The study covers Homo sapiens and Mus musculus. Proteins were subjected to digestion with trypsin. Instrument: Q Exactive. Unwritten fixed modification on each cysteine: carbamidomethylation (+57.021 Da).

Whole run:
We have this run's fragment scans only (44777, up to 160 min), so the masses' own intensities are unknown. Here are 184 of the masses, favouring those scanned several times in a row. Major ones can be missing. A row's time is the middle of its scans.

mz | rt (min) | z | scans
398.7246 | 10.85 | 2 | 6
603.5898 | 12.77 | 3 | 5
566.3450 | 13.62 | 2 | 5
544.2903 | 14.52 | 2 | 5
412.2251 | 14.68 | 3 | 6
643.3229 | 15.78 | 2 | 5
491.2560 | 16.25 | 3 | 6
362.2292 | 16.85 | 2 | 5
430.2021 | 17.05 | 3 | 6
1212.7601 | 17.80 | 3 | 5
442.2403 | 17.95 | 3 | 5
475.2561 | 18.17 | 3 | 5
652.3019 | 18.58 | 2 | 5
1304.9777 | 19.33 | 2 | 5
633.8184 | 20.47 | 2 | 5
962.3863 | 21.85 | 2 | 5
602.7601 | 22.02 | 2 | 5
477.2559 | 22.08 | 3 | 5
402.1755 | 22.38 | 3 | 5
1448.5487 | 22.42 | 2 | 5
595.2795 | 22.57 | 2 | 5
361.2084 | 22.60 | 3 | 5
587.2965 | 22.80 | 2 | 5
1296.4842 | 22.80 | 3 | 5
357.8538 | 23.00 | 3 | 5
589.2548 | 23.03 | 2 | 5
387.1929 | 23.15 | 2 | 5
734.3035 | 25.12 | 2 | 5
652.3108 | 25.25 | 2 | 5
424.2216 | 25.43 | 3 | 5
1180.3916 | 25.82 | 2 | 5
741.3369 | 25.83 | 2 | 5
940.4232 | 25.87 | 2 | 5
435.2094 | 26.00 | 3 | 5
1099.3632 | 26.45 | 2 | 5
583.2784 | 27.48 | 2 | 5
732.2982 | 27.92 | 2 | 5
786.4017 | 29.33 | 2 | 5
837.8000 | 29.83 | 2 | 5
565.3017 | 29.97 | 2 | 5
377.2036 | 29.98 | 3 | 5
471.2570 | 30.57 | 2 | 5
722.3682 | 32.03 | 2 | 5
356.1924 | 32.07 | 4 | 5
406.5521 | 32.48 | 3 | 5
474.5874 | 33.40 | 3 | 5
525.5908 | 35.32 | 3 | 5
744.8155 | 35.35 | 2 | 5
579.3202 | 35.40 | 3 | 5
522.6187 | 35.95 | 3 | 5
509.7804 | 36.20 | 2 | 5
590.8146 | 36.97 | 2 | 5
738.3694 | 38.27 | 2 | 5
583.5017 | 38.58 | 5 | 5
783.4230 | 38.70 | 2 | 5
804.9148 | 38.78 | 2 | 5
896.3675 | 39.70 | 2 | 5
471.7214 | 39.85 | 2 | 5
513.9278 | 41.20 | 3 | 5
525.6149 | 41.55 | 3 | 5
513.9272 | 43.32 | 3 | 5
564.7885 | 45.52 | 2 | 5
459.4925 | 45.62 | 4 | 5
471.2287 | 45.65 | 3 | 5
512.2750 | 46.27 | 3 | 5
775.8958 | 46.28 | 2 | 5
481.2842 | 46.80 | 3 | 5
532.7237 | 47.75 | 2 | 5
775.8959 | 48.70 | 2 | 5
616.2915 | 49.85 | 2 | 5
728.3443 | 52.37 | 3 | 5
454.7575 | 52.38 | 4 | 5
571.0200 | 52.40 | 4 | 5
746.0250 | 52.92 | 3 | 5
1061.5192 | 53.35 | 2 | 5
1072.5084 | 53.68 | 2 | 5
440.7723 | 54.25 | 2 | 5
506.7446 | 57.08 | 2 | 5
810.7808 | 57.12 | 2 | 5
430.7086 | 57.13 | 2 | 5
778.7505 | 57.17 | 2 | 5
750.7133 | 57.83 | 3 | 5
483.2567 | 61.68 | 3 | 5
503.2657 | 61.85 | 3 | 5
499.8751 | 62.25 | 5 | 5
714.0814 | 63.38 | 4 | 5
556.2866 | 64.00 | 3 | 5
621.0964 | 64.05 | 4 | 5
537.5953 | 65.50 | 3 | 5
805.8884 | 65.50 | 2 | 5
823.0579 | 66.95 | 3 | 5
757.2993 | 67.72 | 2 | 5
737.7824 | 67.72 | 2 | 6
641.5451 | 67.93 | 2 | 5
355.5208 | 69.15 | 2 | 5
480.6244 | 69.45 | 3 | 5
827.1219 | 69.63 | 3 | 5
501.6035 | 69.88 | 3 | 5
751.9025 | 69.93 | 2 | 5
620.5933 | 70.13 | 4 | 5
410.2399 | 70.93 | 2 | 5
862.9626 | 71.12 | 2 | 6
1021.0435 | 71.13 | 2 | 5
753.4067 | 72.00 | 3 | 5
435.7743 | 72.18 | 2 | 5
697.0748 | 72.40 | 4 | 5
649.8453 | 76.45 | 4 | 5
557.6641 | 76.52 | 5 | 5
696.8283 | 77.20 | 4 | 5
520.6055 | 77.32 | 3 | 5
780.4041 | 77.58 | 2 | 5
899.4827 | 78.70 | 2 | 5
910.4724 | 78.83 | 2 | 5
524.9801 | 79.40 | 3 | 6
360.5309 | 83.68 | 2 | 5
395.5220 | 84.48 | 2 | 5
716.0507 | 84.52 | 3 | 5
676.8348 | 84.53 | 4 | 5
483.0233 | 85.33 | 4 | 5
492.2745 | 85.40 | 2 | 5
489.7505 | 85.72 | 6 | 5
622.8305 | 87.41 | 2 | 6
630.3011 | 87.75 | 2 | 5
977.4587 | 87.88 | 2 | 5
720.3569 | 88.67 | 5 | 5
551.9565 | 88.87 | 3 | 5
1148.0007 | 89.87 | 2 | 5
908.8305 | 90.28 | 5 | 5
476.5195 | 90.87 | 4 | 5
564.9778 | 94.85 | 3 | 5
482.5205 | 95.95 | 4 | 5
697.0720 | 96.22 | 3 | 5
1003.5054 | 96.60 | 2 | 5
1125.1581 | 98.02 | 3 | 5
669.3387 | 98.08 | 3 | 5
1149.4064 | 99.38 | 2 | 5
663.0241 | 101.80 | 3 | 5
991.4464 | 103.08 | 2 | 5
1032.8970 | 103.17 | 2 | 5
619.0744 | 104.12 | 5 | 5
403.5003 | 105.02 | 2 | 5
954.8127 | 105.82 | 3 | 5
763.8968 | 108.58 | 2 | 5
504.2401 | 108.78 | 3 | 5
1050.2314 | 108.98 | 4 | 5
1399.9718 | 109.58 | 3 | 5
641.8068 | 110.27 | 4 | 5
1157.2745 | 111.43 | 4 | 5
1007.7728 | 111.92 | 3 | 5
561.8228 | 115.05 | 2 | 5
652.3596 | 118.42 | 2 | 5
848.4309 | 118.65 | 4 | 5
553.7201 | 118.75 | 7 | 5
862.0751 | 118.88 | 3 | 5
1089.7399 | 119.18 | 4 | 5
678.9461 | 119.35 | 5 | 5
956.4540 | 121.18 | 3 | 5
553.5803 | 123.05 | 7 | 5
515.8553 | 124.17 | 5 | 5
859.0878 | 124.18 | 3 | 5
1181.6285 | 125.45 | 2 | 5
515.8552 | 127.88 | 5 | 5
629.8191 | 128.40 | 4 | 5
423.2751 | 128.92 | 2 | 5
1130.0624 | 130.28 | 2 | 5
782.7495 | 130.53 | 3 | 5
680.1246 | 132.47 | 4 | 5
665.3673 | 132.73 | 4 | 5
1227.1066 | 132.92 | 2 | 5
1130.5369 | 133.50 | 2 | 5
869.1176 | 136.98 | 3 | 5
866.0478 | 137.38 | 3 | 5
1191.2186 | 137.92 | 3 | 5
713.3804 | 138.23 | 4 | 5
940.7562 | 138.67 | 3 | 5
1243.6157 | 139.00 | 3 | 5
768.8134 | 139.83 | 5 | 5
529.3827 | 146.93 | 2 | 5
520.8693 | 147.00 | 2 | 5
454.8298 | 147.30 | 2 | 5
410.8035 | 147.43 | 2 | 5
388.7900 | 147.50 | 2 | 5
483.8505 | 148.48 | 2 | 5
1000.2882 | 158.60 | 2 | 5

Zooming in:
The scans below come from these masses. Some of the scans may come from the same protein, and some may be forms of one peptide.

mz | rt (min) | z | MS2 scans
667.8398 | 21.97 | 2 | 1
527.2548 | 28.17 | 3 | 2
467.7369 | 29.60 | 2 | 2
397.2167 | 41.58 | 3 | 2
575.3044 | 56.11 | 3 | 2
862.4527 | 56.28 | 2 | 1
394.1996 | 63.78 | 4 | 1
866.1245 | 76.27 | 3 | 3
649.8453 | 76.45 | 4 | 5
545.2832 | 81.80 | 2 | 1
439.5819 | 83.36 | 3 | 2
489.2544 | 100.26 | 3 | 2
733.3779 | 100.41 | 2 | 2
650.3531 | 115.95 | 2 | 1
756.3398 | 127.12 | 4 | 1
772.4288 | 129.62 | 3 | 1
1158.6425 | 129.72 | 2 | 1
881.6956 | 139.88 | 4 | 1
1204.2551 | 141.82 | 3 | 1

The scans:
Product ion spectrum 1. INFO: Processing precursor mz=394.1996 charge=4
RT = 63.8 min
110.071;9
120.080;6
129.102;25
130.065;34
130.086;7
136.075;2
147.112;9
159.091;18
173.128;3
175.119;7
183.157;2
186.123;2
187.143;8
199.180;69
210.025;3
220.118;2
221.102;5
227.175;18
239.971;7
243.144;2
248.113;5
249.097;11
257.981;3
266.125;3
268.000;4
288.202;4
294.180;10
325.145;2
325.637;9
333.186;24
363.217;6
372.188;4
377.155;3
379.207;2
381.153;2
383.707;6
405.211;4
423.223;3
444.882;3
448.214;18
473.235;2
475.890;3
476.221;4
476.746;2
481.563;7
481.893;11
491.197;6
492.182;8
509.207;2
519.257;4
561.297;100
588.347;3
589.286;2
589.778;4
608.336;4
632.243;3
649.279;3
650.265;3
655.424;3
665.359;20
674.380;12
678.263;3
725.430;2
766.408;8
Possible identities: {"LYCKGADTVIYDR": "likely, 80%", "other": "unlikely, 20%"}
Interpreted peaks: imm. Y = 136.075, y1 = 175.119, y5²⁺ = 333.186, internal-KGAD = 372.188, y6²⁺ = 383.707, y8²⁺ = 476.746, y5 = 665.359, y6 = 766.408

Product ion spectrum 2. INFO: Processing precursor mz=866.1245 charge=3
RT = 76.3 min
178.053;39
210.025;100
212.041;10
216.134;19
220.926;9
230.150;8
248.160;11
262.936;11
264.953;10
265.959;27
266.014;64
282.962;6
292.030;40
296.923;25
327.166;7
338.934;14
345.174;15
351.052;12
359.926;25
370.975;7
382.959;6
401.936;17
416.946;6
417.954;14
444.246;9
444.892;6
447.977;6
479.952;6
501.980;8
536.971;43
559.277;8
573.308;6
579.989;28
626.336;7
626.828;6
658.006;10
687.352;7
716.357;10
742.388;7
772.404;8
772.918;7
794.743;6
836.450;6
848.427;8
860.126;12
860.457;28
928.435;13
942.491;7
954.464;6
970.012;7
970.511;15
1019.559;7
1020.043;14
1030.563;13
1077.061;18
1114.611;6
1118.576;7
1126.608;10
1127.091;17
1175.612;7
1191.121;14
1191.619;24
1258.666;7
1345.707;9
Possible identities: {"SKEVDVSKQLHSGGPENDVTKITK": "probable, 90%"}
Interpreted peaks: b2 = 216.134, y2-H2O = 230.150, y2 = 248.160, b3-H2O = 327.166, b3 = 345.174, b4 = 444.246, b5 = 559.277, b11²⁺ = 626.336, precursor-H2O³⁺ = 860.126, precursor-NH3³⁺ = 860.457, b18²⁺ = 954.464, y18²⁺ = 970.012, y18²⁺ iso1 = 970.511, y19²⁺ = 1019.559, y20²⁺ = 1077.061, b10 = 1114.611, b21²⁺ = 1118.576, y21²⁺ = 1126.608, y22²⁺ = 1191.121, y22²⁺ iso1 = 1191.619, y12 = 1258.666, y13 = 1345.707

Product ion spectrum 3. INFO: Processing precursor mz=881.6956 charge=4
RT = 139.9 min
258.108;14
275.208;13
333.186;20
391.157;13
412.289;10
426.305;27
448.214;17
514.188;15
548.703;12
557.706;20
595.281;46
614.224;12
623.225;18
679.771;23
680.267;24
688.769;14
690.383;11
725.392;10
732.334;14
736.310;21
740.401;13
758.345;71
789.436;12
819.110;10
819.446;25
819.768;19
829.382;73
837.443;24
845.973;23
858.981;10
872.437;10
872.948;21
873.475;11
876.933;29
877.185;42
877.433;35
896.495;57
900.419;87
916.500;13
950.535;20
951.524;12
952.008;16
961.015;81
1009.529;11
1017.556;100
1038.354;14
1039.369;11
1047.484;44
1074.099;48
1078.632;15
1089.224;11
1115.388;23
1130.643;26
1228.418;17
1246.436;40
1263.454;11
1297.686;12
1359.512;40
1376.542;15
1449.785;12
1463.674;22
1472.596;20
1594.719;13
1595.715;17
Possible identities: {"QESTTDHMDSMLLLETLQEELKLFNETAKK as its M+1 isotope": "probable, 90%"}
Interpreted peaks: b2 = 258.108, y2 = 275.208, b7-H2O²⁺ = 391.157, b9-H2O²⁺ = 514.188, b10-H2O²⁺ = 557.706, b11-H2O²⁺ = 623.225, b12-H2O²⁺ = 679.771, b12-NH3²⁺ = 680.267, b12²⁺ = 688.769, y6 = 690.383, y12²⁺ = 725.392, b13-H2O²⁺ = 736.310, y13²⁺ = 789.436, y7-H2O = 819.446, y7 = 837.443, y14²⁺ = 845.973, precursor-H2O⁴⁺ = 876.933, precursor-NH3⁴⁺ = 877.185, precursor-NH3⁴⁺ iso1 = 877.433, y15²⁺ = 896.495, y8 = 950.535, y16-H2O²⁺ = 952.008, y16²⁺ = 961.015, y17²⁺ = 1017.556, y18²⁺ = 1074.099, y9 = 1078.632, y28³⁺ = 1089.224, b10-NH3 = 1115.388, y19²⁺ = 1130.643, b11-NH3 = 1246.436, b11 = 1263.454, b12-NH3 = 1359.512, b12 = 1376.542, y12 = 1449.785, b13-NH3 = 1472.596

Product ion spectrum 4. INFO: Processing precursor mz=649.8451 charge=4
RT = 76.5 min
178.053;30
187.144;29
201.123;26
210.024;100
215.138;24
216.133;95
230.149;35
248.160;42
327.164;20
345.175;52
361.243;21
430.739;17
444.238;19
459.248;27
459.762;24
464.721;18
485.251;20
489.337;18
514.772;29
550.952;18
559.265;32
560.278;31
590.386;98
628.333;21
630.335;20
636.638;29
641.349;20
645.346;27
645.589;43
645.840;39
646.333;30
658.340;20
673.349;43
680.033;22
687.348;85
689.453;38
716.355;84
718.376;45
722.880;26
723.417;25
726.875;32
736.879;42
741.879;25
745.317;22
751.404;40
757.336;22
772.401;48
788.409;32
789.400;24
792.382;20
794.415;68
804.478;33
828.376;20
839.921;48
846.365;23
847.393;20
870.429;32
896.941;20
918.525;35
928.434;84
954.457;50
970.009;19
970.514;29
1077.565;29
Same neutral mass as scan 2, in a different charge state and at about the same time. The peaks in common include scan 2's b2, b3, b4, b5, b18²⁺, y2 and y18²⁺.
Possible identities: {"SKEVDVSKQLHSGGPENDVTKITK": "confident, 99%"}
Interpreted peaks: internal-IT-CO = 187.144, internal-VT = 201.123, internal-IT = 215.138, b2 = 216.133, y2-H2O = 230.149, y2 = 248.160, b3-H2O = 327.164, b3 = 345.175, y3 = 361.243, b4 = 444.238, y8²⁺ = 459.762, y4 = 489.337, b5 = 559.265, b16³⁺ = 560.278, y5 = 590.386, b18³⁺ = 636.638, precursor-H2O⁴⁺ = 645.346, precursor-NH3⁴⁺ = 645.589, precursor-NH3⁴⁺ iso1 = 645.840, b6 = 658.340, y13²⁺ = 673.349, y19³⁺ = 680.033, y6 = 689.453, y20³⁺ = 718.376, b14²⁺ = 726.875, y14²⁺ = 741.879, y21³⁺ = 751.404, y22³⁺ = 794.415, y7 = 804.478, b16²⁺ = 839.921, b17²⁺ = 896.941, y8 = 918.525, b18²⁺ = 954.457, y18²⁺ = 970.009, y18²⁺ iso1 = 970.514

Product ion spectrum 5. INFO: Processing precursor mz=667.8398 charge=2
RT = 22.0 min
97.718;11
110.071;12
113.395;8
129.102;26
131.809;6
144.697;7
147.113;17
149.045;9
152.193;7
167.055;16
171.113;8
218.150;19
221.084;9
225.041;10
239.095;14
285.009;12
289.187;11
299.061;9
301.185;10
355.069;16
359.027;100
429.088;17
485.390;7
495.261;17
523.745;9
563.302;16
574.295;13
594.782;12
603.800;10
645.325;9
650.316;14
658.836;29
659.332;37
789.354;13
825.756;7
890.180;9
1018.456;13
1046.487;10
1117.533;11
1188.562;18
Possible identities: {"VAMSREDKEAAK": "probable, 90%"}
Interpreted peaks: y1-H2O = 129.102, y1 = 147.113, b2 = 171.113, y2 = 218.150, y3 = 289.187, b9²⁺ = 523.745, b11²⁺ = 594.782, precursor-H2O²⁺ = 658.836, precursor-NH3²⁺ = 659.332, b7 = 789.354, b9 = 1046.487, b10 = 1117.533, b11 = 1188.562

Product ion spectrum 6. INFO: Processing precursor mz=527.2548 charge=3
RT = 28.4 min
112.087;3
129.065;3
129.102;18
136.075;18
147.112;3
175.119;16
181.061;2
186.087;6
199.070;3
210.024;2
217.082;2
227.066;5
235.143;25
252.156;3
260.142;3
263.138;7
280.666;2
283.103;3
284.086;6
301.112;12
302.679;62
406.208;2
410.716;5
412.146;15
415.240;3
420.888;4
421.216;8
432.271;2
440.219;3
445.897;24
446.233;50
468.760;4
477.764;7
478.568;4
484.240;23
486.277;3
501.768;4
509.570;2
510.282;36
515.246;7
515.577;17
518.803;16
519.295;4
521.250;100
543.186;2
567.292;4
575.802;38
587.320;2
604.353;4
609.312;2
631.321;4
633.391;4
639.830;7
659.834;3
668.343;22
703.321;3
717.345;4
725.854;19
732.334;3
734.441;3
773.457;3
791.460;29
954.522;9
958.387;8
Possible identities: {"EN[+0.9840]GQMKATDTATRR": "confident, 99%"}
Interpreted peaks: imm. R-NH3 = 112.087, y1 = 175.119, internal-GQ = 186.087, a2 = 217.082, b2-H2O = 227.066, y4²⁺ = 252.156, internal-MK = 260.142, b3-H2O = 284.086, internal-N[+0.9840]GQ = 301.112, y5²⁺ = 302.679, y7²⁺ = 410.716, b4-H2O = 412.146, y3-NH3 = 415.240, y3 = 432.271, y12³⁺ = 445.897, y8²⁺ = 446.233, y13³⁺ = 484.240, y4-NH3 = 486.277, y9-NH3²⁺ = 501.768, y9²⁺ = 510.282, precursor-H2O³⁺ = 521.250, b5-H2O = 543.186, y10-NH3²⁺ = 567.292, y10²⁺ = 575.802, y5-NH3 = 587.320, y5 = 604.353, y11-NH3²⁺ = 631.321, y11²⁺ = 639.830, y12-NH3²⁺ = 659.834, y12²⁺ = 668.343, b13²⁺ = 703.321, y13-NH3²⁺ = 717.345, y13²⁺ = 725.854, b9-H2O = 958.387

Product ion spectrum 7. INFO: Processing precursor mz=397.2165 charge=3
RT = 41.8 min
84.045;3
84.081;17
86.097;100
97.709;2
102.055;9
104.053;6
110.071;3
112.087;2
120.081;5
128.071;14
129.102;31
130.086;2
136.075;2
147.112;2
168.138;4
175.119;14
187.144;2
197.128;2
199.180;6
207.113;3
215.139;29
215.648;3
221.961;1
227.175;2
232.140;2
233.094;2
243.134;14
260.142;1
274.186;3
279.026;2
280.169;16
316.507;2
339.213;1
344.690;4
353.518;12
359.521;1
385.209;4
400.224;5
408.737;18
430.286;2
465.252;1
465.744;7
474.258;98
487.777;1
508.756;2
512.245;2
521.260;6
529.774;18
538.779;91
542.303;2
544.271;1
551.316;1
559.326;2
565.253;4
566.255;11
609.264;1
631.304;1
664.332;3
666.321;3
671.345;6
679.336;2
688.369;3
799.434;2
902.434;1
Possible identities: {"LEMKEERVR": "confident, 99%"}
Interpreted peaks: imm. E-H2O = 84.045, imm. K-NH3 = 84.081, imm. L/I = 86.097, imm. E = 102.055, imm. M = 104.053, imm. R-NH3 = 112.087, y1 = 175.119, a2 = 215.139, y3²⁺ = 215.648, b2 = 243.134, internal-MK = 260.142, y2 = 274.186, y4²⁺ = 280.169, y7³⁺ = 316.507, y5²⁺ = 344.690, y8³⁺ = 359.521, y6-NH3²⁺ = 400.224, y6²⁺ = 408.737, y3 = 430.286, y7-H2O²⁺ = 465.252, y7-NH3²⁺ = 465.744, y7²⁺ = 474.258, y8-H2O²⁺ = 529.774, y8²⁺ = 538.779, y4-NH3 = 542.303, y4 = 559.326, y5-NH3 = 671.345, y5 = 688.369, y6-NH3 = 799.434

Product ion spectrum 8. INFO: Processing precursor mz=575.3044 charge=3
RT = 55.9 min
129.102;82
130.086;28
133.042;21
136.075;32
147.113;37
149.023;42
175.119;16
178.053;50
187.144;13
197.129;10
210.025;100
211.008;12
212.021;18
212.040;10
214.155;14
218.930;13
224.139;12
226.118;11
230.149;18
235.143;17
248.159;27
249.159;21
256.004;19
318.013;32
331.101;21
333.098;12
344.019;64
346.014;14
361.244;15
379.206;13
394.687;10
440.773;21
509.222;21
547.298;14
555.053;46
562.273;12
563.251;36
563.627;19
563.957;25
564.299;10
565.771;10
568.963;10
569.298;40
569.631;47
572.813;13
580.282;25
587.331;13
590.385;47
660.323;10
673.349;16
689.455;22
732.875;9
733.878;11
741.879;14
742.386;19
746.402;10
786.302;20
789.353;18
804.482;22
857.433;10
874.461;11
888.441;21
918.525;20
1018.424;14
Compared with scan 4, the neutral mass is about 872.46 Da lighter. The peaks in common include that scan's y2, y3, y5, y6, y7, y8, y13²⁺ and y14²⁺.
Possible identities: {"QLHSGGPENDVTKITK": "confident, 99%"}
Interpreted peaks: y1-H2O = 129.102, y1-NH3 = 130.086, y1 = 147.113, a2 = 214.155, b2-H2O = 224.139, y2-H2O = 230.149, y2 = 248.159, y3 = 361.244, b3 = 379.206, b8-H2O²⁺ = 394.687, b10-H2O²⁺ = 509.222, b6-H2O = 562.273, b6-NH3 = 563.251, y10-NH3²⁺ = 564.299, precursor-H2O³⁺ = 569.298, precursor-NH3³⁺ = 569.631, y10²⁺ = 572.813, b6 = 580.282, y5 = 590.385, y13²⁺ = 673.349, y6 = 689.455, y14-H2O²⁺ = 732.875, y14²⁺ = 741.879, y14²⁺ iso1 = 742.386, b8-NH3 = 789.353, y7 = 804.482, y8 = 918.525, b10-NH3 = 1018.424

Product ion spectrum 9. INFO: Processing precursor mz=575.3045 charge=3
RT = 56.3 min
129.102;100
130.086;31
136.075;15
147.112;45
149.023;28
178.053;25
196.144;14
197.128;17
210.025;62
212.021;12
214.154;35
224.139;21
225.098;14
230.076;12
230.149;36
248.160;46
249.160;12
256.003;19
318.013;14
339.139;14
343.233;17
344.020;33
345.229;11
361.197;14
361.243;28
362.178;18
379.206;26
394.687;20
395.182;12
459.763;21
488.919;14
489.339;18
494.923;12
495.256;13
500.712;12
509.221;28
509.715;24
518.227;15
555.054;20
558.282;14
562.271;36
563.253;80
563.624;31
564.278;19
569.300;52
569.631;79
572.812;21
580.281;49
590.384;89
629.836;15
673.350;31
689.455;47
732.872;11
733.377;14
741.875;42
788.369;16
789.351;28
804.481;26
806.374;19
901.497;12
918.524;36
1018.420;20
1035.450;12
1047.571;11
The same precursor as scan 8 and at about the same time. Recurring here: scan 8's y3, y5, y6, y7, y8, y10²⁺, y13²⁺ and y14²⁺.
Possible identities: {"QLHSGGPENDVTKITK": "confident, 99%"}
Interpreted peaks: y1-H2O = 129.102, y1-NH3 = 130.086, y1 = 147.112, a2 = 214.154, b2-H2O = 224.139, internal-HS = 225.098, internal-ND = 230.076, y2-H2O = 230.149, y2 = 248.160, internal-HSGG = 339.139, y3-H2O = 343.233, y6²⁺ = 345.229, b3-H2O = 361.197, y3 = 361.243, b3-NH3 = 362.178, b3 = 379.206, b8-H2O²⁺ = 394.687, b8-NH3²⁺ = 395.182, y8²⁺ = 459.763, y4 = 489.339, y14³⁺ = 494.923, y14³⁺ iso1 = 495.256, b10-H2O²⁺ = 509.221, b10-NH3²⁺ = 509.715, b10²⁺ = 518.227, b6-H2O = 562.271, b6-NH3 = 563.253, precursor-H2O³⁺ = 569.300, precursor-NH3³⁺ = 569.631, y10²⁺ = 572.812, b6 = 580.281, y5 = 590.384, y12²⁺ = 629.836, y13²⁺ = 673.350, y6 = 689.455, y14-H2O²⁺ = 732.872, y14-H2O²⁺ iso1 = 733.377, y14²⁺ = 741.875, b8-H2O = 788.369, b8-NH3 = 789.351, y7 = 804.481, b8 = 806.374, y8-NH3 = 901.497, y8 = 918.524, b10-NH3 = 1018.420, b10 = 1035.450, y9 = 1047.571

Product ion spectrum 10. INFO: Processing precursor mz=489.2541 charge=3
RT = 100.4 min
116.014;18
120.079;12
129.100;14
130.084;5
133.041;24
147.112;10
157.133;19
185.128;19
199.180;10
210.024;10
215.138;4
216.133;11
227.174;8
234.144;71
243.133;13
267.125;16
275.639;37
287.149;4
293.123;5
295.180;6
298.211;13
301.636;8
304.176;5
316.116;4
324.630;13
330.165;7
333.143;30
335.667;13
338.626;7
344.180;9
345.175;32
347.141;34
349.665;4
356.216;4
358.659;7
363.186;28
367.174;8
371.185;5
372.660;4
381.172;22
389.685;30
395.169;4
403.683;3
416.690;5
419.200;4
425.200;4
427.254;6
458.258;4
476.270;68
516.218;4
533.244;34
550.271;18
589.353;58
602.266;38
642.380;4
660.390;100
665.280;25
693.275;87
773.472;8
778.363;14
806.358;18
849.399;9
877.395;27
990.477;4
Possible identities: {"FRDNCLAILESK": "confident, 99%"}
Interpreted peaks: imm. F = 120.079, y1-H2O = 129.100, y1-NH3 = 130.084, imm. C(cam) = 133.041, y1 = 147.112, internal-LA-CO = 157.133, internal-LA = 185.128, internal-IL-CO = 199.180, internal-LE-CO = 215.138, y2-H2O = 216.133, internal-IL = 227.174, y2 = 234.144, internal-LE = 243.133, b4²⁺ = 267.125, b2-NH3 = 287.149, y5²⁺ = 295.180, internal-LAI = 298.211, b2 = 304.176, internal-LES = 330.165, b5-NH3²⁺ = 338.626, y3-H2O = 345.175, b5²⁺ = 347.141, internal-ILE = 356.216, y3 = 363.186, b6-NH3²⁺ = 395.169, b6²⁺ = 403.683, b3 = 419.200, internal-AILE = 427.254, y4-H2O = 458.258, y4 = 476.270, b4-NH3 = 516.218, b4 = 533.244, y5 = 589.353, y6-H2O = 642.380, y6 = 660.390, a5 = 665.280, b5 = 693.275, y7 = 773.472, a6 = 778.363, b6 = 806.358, a7 = 849.399, b7 = 877.395, b8 = 990.477

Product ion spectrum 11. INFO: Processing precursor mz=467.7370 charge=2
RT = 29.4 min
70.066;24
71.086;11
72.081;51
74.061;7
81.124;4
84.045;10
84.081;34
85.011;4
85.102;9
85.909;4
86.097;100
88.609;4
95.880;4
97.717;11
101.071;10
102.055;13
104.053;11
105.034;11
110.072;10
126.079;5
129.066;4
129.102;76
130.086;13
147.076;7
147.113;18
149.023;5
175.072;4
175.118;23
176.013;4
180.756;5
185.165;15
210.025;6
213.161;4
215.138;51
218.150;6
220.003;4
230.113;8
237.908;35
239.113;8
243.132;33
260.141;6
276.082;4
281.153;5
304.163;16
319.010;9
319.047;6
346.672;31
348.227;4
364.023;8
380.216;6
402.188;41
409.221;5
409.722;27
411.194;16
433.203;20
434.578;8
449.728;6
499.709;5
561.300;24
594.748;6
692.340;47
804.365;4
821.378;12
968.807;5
Relative to scan 7, the neutral mass is about 255.17 Da lighter. Recurring here: that scan's b2 and y1. Shifted by that mass, divided by the ion's charge: that scan's y4 to 304.163 (y2 here), y5 to 433.203 (y3 here), y6²⁺ to 281.153 (y4²⁺ here), y7²⁺ to 346.672 (y5²⁺ here), y8²⁺ to 411.194 (y6²⁺ here).
Possible identities: {"LEMKEER": "confident, 99%"}
Interpreted peaks: imm. E-H2O = 84.045, imm. K-NH3 = 84.081, imm. L/I = 86.097, imm. E = 102.055, imm. M = 104.053, y1 = 175.118, a2 = 215.138, b2 = 243.132, internal-MK = 260.141, y4²⁺ = 281.153, y2 = 304.163, y5²⁺ = 346.672, y6-H2O²⁺ = 402.188, y6²⁺ = 411.194, y3 = 433.203, y4 = 561.300, y5 = 692.340, y6-NH3 = 804.365, y6 = 821.378

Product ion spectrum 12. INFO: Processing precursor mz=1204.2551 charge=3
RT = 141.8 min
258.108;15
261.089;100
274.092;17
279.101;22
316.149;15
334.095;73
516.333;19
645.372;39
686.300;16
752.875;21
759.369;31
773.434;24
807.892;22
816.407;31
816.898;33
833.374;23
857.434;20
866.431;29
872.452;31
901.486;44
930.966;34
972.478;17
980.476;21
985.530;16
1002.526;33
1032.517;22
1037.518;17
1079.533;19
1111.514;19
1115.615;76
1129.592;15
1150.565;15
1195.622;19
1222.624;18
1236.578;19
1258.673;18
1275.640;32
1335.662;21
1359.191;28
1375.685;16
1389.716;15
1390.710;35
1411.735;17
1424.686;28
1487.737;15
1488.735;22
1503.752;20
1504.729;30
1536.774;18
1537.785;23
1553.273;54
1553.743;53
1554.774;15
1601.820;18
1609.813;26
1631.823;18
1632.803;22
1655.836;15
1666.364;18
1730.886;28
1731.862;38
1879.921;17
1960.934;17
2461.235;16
Possible identities: {"VRFLEQQTLCNN[+0.9840]QVNDLTTALKEMEQLLEM as its M+1 isotope": "likely, 75%", "VRFLEQQTLCN[+0.9840]NQVNDLTTALKEMEQLLEM as its M+1 isotope": "unlikely, 10%", "other": "unlikely, 15%"}
Interpreted peaks under the best match: y2-H2O = 261.089, y2 = 279.101, b4 = 516.333, b5 = 645.372, b12²⁺ = 752.875, b6 = 773.434, b13-H2O²⁺ = 807.892, y14-H2O²⁺ = 816.407, b13²⁺ = 816.898, b14-H2O²⁺ = 857.434, b14²⁺ = 866.431, b7 = 901.486, y16-H2O²⁺ = 930.966, y17-H2O²⁺ = 980.476, b8-NH3 = 985.530, b8 = 1002.526, b17²⁺ = 1037.518, b18-NH3²⁺ = 1079.533, b9 = 1115.615, y9 = 1150.565, b10 = 1275.640, b23²⁺ = 1359.191, b11 = 1389.716, b11 iso1 = 1390.710, b24²⁺ = 1424.686, b12 = 1504.729, y13 = 1536.774, y13 iso1 = 1537.785, b26²⁺ = 1553.273, b27²⁺ = 1609.813, y14-H2O = 1631.823, b13 = 1632.803, b28²⁺ = 1666.364, b29²⁺ = 1730.886, b14 = 1731.862, b16 = 1960.934

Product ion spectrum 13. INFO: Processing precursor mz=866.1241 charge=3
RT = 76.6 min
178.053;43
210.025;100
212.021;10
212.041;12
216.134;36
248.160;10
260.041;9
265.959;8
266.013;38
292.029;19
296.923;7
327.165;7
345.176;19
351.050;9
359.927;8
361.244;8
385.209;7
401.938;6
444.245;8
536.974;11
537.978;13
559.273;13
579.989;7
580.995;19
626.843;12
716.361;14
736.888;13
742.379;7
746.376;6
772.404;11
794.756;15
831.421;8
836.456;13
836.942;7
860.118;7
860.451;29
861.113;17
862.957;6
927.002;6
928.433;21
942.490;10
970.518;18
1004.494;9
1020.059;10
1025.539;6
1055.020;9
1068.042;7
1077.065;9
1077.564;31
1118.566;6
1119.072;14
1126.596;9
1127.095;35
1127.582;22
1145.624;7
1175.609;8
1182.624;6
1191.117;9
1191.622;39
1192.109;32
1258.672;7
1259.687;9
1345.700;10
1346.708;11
Same neutral mass as scan 4, in a different charge state and at about the same time. Recurring here: scan 4's b2, b3, b4, b5, y2 and y3.
Possible identities: {"SKEVDVSKQLHSGGPENDVTKITK": "probable, 90%"}
Interpreted peaks: b2 = 216.134, y2 = 248.160, b3-H2O = 327.165, b3 = 345.176, y3 = 361.244, b4 = 444.245, b5 = 559.273, precursor-H2O³⁺ = 860.118, precursor-NH3³⁺ = 860.451, y20²⁺ = 1077.065, b21²⁺ = 1118.566, b21²⁺ iso1 = 1119.072, y21²⁺ = 1126.596, y10-NH3 = 1127.582, y22²⁺ = 1191.117, y12 = 1258.672, y13 = 1345.700, y13 iso1 = 1346.708

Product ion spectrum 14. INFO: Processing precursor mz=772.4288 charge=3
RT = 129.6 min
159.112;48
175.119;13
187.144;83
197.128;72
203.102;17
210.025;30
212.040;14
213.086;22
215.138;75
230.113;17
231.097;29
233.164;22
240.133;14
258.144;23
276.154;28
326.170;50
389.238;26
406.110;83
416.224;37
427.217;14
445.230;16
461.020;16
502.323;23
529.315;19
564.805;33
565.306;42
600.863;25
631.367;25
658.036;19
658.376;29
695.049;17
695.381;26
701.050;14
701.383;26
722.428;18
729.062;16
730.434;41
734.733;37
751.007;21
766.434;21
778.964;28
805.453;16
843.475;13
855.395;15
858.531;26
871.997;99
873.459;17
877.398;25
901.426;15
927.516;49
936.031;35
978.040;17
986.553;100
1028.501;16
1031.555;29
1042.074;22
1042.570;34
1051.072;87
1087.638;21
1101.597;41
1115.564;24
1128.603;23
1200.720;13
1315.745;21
Possible identities: {"LTETQGELKDLTQKVELLEK": "confident, 99%"}
Interpreted peaks: a2 = 187.144, b2-H2O = 197.128, internal-TE-CO = 203.102, internal-TE-H2O = 213.086, b2 = 215.138, internal-TQ = 230.113, internal-TE = 231.097, y2-H2O = 258.144, y2 = 276.154, b3-H2O = 326.170, y3 = 389.238, b4-H2O = 427.217, b4 = 445.230, y4 = 502.323, y10²⁺ = 600.863, y5 = 631.367, y17³⁺ = 658.036, y11²⁺ = 658.376, y18³⁺ = 701.050, y18³⁺ iso1 = 701.383, y12²⁺ = 722.428, y6 = 730.434, y19³⁺ = 734.733, precursor-H2O³⁺ = 766.434, y13²⁺ = 778.964, y14²⁺ = 843.475, y7 = 858.531, y15²⁺ = 871.997, y16-NH3²⁺ = 927.516, y16²⁺ = 936.031, y17-NH3²⁺ = 978.040, y17²⁺ = 986.553, y18-H2O²⁺ = 1042.074, y18-NH3²⁺ = 1042.570, y18²⁺ = 1051.072, y9 = 1087.638, y19²⁺ = 1101.597, b10 = 1115.564, y10 = 1200.720, y11 = 1315.745

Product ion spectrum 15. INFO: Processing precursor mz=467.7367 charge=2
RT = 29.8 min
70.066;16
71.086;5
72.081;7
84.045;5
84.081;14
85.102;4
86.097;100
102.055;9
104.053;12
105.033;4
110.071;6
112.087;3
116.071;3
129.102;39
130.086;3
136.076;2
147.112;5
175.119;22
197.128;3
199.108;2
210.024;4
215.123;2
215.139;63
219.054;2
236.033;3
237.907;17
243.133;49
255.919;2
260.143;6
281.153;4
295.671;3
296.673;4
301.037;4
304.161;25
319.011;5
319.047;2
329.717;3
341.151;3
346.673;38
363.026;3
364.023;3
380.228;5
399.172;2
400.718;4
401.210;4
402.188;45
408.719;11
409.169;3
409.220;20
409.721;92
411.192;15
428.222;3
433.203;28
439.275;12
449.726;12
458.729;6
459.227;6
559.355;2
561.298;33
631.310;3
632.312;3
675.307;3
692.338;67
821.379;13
The same precursor as scan 11 and at about the same time. The peaks in common include that scan's y2, y3, y4, y4²⁺, y5, y5²⁺, y6 and y6²⁺.
Possible identities: {"LEMKEER": "confident, 99%"}
Interpreted peaks: imm. E-H2O = 84.045, imm. K-NH3 = 84.081, imm. L/I = 86.097, imm. E = 102.055, imm. M = 104.053, imm. R-NH3 = 112.087, y1 = 175.119, a2 = 215.139, b2 = 243.133, internal-MK = 260.143, y4²⁺ = 281.153, y2 = 304.161, y5²⁺ = 346.673, y6-H2O²⁺ = 402.188, y6²⁺ = 411.192, y3 = 433.203, precursor-H2O²⁺ = 458.729, precursor-NH3²⁺ = 459.227, y4 = 561.298, b5 = 631.310, y5-NH3 = 675.307, y5 = 692.338, y6 = 821.379

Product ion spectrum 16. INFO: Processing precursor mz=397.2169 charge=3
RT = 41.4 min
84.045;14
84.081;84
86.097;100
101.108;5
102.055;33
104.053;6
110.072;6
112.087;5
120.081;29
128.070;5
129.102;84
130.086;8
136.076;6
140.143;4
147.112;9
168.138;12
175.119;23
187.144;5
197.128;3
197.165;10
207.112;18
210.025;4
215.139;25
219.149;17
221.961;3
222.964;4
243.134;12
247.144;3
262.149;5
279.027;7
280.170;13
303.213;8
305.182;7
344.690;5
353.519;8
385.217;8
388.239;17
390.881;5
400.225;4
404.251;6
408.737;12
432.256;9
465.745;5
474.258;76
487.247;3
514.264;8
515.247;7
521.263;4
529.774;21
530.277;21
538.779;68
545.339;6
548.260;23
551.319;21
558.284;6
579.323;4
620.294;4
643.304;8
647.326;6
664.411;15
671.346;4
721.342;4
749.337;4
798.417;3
The same precursor as scan 7 and at about the same time. Shared peaks include scan 7's b2, y1, y4²⁺, y5²⁺, y6²⁺, y7²⁺ and y8²⁺.
Possible identities: {"LEMKEERVR": "confident, 99%"}
Interpreted peaks: imm. E-H2O = 84.045, imm. K-NH3 = 84.081, imm. L/I = 86.097, imm. K = 101.108, imm. E = 102.055, imm. M = 104.053, imm. R-NH3 = 112.087, y1 = 175.119, a2 = 215.139, b2 = 243.134, y4²⁺ = 280.170, y5²⁺ = 344.690, internal-ERV = 385.217, y6-NH3²⁺ = 400.225, y6²⁺ = 408.737, y7-NH3²⁺ = 465.745, y7²⁺ = 474.258, internal-EERV = 514.264, y8-H2O²⁺ = 529.774, y8-H2O²⁺ iso1 = 530.277, y8²⁺ = 538.779, y5-NH3 = 671.346

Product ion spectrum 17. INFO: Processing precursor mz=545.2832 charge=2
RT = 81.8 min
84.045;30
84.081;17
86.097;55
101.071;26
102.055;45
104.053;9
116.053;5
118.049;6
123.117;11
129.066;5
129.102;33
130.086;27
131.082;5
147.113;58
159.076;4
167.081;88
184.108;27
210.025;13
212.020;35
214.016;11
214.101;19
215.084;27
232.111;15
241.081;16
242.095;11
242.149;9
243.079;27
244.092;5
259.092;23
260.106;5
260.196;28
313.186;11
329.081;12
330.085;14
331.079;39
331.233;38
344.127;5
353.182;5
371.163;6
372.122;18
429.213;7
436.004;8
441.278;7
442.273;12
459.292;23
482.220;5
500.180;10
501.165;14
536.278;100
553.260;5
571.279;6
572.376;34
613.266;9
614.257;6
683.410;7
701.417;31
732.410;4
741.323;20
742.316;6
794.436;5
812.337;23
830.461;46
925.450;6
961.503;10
Possible identities: {"QMEELQALK": "confident, 99%"}
Interpreted peaks: imm. E-H2O = 84.045, imm. K-NH3 = 84.081, imm. L/I = 86.097, a1 = 101.071, imm. E = 102.055, imm. M = 104.053, y1-H2O = 129.102, y1-NH3 = 130.086, y1 = 147.113, a2 = 232.111, internal-EE-H2O = 241.081, b2-H2O = 242.095, internal-LQ = 242.149, b2-NH3 = 243.079, internal-EE = 259.092, b2 = 260.106, y2 = 260.196, internal-LQA = 313.186, y3 = 331.233, b3-NH3 = 372.122, y4-H2O = 441.278, y4 = 459.292, b4-H2O = 500.180, b4-NH3 = 501.165, precursor-H2O²⁺ = 536.278, y5 = 572.376, b5-H2O = 613.266, y6-H2O = 683.410, y6 = 701.417, b6-H2O = 741.323, y7 = 830.461, b8-H2O = 925.450, y8 = 961.503

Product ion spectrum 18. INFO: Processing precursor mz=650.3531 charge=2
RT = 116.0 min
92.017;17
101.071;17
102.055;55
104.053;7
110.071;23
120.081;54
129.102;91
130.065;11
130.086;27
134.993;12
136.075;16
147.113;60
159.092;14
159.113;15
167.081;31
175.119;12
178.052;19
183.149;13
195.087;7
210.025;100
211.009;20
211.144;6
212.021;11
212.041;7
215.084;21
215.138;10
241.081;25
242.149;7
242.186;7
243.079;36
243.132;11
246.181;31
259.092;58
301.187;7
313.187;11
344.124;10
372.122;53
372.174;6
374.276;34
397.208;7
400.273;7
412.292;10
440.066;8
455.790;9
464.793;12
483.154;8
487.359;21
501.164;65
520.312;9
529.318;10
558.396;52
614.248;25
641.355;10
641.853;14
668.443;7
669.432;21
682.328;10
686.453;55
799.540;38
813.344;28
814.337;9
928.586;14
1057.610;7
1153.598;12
Possible identities: {"[-17.0265]-QMEELQALKVK": "confident, 99%"}
Interpreted peaks: imm. Q = 101.071, imm. E = 102.055, imm. M = 104.053, y1-H2O = 129.102, y1-NH3 = 130.086, y1 = 147.113, a2 = 215.084, internal-EL-CO = 215.138, internal-EE-H2O = 241.081, internal-LQ = 242.149, internal-LK = 242.186, b2 = 243.079, internal-EL = 243.132, y2 = 246.181, internal-EE = 259.092, internal-LQA = 313.187, a3 = 344.124, b3 = 372.122, internal-EEL = 372.174, y3 = 374.276, y7²⁺ = 400.273, internal-ALKV = 412.292, y8-H2O²⁺ = 455.790, y8²⁺ = 464.793, b4-H2O = 483.154, y4 = 487.359, b4 = 501.164, y9-H2O²⁺ = 520.312, y9²⁺ = 529.318, y5 = 558.396, b5 = 614.248, y6-NH3 = 669.432, y6 = 686.453, y7 = 799.540, b7 = 813.344, y8 = 928.586, b10 = 1153.598

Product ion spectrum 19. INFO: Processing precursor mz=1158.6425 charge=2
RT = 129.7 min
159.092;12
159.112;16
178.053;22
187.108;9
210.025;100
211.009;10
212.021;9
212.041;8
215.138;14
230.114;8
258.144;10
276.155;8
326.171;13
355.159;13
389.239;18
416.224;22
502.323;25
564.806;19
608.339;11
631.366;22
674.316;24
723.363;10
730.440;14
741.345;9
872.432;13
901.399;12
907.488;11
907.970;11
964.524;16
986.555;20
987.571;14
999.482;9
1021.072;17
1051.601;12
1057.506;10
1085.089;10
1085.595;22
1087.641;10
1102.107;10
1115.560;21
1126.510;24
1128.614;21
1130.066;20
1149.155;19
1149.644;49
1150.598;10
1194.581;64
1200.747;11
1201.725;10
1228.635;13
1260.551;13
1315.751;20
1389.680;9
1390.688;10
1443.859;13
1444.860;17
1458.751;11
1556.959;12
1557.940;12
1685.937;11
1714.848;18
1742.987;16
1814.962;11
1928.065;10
Possible identities: {"LTETQGELKDLTQKVELLEK as its M+1 isotope": "confident, 99%"}
Interpreted peaks: b2 = 215.138, y2-H2O = 258.144, y2 = 276.155, b3-H2O = 326.171, y3 = 389.239, y4 = 502.323, y5 = 631.366, y6 = 730.440, b7-H2O = 741.345, b8 = 872.432, b16²⁺ = 907.488, y17²⁺ = 986.555, b19²⁺ = 1085.089, b19²⁺ iso1 = 1085.595, y9 = 1087.641, b10 = 1115.560, precursor-H2O²⁺ = 1149.155, precursor-NH3²⁺ = 1149.644, b11 = 1228.635, y11 = 1315.751, y12 = 1443.859, y12 iso1 = 1444.860, y14 = 1685.937, y15 = 1742.987

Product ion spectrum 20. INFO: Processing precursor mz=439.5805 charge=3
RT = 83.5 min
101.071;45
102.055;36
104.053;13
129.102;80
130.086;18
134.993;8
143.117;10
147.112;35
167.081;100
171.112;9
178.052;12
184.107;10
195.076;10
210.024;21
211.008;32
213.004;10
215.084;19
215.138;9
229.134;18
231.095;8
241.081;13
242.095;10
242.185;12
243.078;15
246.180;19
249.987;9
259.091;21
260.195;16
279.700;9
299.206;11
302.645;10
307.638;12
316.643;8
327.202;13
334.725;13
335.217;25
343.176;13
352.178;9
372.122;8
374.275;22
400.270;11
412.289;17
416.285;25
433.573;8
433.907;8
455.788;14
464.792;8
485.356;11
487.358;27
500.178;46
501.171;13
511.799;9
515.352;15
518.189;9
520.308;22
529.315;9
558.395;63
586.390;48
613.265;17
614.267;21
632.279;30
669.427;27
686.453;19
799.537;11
Compared with scan 18, this peptide measures about 17.03 Da heavier. Shared peaks include that scan's y3, y4, y5, y6, y7, y7²⁺, y8²⁺ and y9²⁺. Moved by the same mass: that scan's b4 to 518.189.
Possible identities: {"QMEELQALKVK": "confident, 99%"}
Interpreted peaks: a1 = 101.071, imm. E = 102.055, imm. M = 104.053, y1-H2O = 129.102, y1-NH3 = 130.086, y1 = 147.112, internal-EE-CO = 231.095, internal-EE-H2O = 241.081, b2-H2O = 242.095, internal-LK = 242.185, b2-NH3 = 243.078, y2 = 246.180, internal-EE = 259.091, y5²⁺ = 279.700, y6-NH3²⁺ = 335.217, b3-NH3 = 372.122, y3 = 374.275, y7²⁺ = 400.270, internal-ALKV = 412.289, precursor-H2O³⁺ = 433.573, precursor-H2O³⁺ iso1 = 433.907, y8-H2O²⁺ = 455.788, y8²⁺ = 464.792, y4 = 487.358, b4-H2O = 500.178, b4 = 518.189, y9-H2O²⁺ = 520.308, y9²⁺ = 529.315, y5 = 558.395, b5-H2O = 613.265, y6-NH3 = 669.427, y6 = 686.453, y7 = 799.537
Likely also present: DMRQTVAVGVIK [z=3] - y2 = 260.195, y4 = 416.285, y5 = 515.352, y6 = 586.390, b5 = 632.279

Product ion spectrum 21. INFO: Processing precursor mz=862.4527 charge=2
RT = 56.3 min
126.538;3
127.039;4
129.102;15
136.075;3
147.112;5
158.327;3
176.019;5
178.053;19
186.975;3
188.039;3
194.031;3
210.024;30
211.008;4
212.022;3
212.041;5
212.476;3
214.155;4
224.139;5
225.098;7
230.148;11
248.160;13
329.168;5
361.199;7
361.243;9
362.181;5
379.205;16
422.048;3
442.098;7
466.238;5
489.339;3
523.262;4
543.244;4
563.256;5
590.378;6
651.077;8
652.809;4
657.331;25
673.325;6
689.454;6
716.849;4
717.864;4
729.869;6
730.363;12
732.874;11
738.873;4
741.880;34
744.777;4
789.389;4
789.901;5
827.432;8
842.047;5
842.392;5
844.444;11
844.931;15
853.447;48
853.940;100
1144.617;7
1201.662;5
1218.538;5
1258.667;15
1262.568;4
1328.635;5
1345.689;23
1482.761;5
The same neutral mass as scan 8, at another charge and at about the same time. The peaks in common include scan 8's b3, y1, y2, y3, y5, y6 and y14²⁺.
Possible identities: {"QLHSGGPENDVTKITK": "confident, 99%"}
Interpreted peaks: y1-H2O = 129.102, y1 = 147.112, a2 = 214.155, b2-H2O = 224.139, internal-HS = 225.098, y2-H2O = 230.148, y2 = 248.160, b3-H2O = 361.199, y3 = 361.243, b3-NH3 = 362.181, b3 = 379.205, b4 = 466.238, y4 = 489.339, b5 = 523.262, b6-NH3 = 563.256, y5 = 590.378, b13-H2O²⁺ = 673.325, y6 = 689.454, b14-H2O²⁺ = 729.869, b14-NH3²⁺ = 730.363, y14-H2O²⁺ = 732.874, b14²⁺ = 738.873, y14²⁺ = 741.880, b15²⁺ = 789.389, y15-NH3²⁺ = 789.901, precursor-H2O²⁺ = 853.447, precursor-NH3²⁺ = 853.940, y10 = 1144.617, b12-NH3 = 1218.538, y12 = 1258.667, y13 = 1345.689, y14 = 1482.761

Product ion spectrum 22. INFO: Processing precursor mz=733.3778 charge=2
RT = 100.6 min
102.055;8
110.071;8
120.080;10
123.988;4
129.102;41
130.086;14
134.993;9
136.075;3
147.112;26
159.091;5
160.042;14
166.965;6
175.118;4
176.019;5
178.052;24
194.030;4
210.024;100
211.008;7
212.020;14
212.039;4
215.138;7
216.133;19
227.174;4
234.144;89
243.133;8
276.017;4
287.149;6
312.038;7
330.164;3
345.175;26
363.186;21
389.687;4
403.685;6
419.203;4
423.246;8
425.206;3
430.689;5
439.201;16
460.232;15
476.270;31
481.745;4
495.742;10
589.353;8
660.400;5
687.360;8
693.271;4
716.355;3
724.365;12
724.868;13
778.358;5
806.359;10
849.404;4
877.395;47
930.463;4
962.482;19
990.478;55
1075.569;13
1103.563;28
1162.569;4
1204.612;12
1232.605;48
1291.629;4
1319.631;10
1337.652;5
Same neutral mass as scan 10, at another charge and at about the same time. Shared peaks include scan 10's b6²⁺, b7, b8, y1, y2, y3, y4 and y5.
Possible identities: {"FRDNCLAILESK": "confident, 99%"}
Interpreted peaks: imm. E = 102.055, imm. F = 120.080, y1-H2O = 129.102, y1-NH3 = 130.086, y1 = 147.112, internal-LE-CO = 215.138, y2-H2O = 216.133, internal-IL = 227.174, y2 = 234.144, internal-LE = 243.133, b2-NH3 = 287.149, internal-LES = 330.164, y3-H2O = 345.175, y3 = 363.186, b6²⁺ = 403.685, b3 = 419.203, b7-NH3²⁺ = 430.689, b7²⁺ = 439.201, y4 = 476.270, b8²⁺ = 495.742, y5 = 589.353, b5 = 693.271, precursor-H2O²⁺ = 724.365, precursor-NH3²⁺ = 724.868, a6 = 778.358, b6 = 806.359, a7 = 849.404, b7 = 877.395, a8 = 962.482, b8 = 990.478, a9 = 1075.569, b9 = 1103.563, y10 = 1162.569, a10 = 1204.612, b10 = 1232.605, b11 = 1319.631

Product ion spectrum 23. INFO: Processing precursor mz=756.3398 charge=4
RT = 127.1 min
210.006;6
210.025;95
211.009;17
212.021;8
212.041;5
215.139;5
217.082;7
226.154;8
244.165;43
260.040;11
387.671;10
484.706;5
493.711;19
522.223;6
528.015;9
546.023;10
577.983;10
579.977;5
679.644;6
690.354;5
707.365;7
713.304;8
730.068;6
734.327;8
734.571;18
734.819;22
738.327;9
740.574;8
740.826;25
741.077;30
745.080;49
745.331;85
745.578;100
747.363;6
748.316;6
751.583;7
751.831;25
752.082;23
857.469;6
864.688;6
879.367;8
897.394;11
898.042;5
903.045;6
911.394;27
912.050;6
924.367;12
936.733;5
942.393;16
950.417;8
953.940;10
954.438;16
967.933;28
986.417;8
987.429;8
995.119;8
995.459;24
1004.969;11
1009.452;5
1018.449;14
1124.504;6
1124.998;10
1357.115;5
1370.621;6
Possible identities: not identified

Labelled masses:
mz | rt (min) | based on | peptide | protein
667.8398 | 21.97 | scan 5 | VAMSREDKEAAK | MMTAG2
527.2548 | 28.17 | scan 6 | EN[+0.9840]GQMKATDTATRR | KNSTRN
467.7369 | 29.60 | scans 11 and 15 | LEMKEER | KNSTRN
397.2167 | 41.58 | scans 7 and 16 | LEMKEERVR | KNSTRN
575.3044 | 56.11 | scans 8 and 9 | QLHSGGPENDVTKITK | KNSTRN
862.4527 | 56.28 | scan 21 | QLHSGGPENDVTKITK | KNSTRN
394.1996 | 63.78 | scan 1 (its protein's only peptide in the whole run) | LYCKGADTVIYDR (uncertain) | ATP8A1, if the peptide is right (rests on one peptide)
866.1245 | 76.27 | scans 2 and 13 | SKEVDVSKQLHSGGPENDVTKITK | KNSTRN
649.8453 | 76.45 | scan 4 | SKEVDVSKQLHSGGPENDVTKITK | KNSTRN
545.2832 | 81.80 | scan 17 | QMEELQALK | KNSTRN
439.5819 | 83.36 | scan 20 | QMEELQALKVK | KNSTRN
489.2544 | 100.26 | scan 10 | FRDNCLAILESK | KNSTRN
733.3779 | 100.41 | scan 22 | FRDNCLAILESK | KNSTRN
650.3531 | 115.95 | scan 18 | [-17.0265]-QMEELQALKVK | KNSTRN
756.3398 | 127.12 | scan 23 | unknown | -
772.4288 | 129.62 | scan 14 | LTETQGELKDLTQKVELLEK | KNSTRN
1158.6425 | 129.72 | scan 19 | LTETQGELKDLTQKVELLEK as its M+1 isotope | KNSTRN
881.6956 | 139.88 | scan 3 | QESTTDHMDSMLLLETLQEELKLFNETAKK as its M+1 isotope | KNSTRN
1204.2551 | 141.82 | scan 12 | VRFLEQQTLCNN[+0.9840]QVNDLTTALKEMEQLLEM as its M+1 isotope (uncertain) | KNSTRN

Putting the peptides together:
- Scans 2, 3, 4, 6, 7, 8, 9, 10, 11, 12, 13, 14, 15, 16, 17, 18, 19, 20, 21 and 22: 11 peptides of Small kinetochore-associated protein (KNSTRN, Q9Y448, Homo sapiens). These scans cover residues 117-140, 144-157, 193-224 and 239-316 of its 316 residues.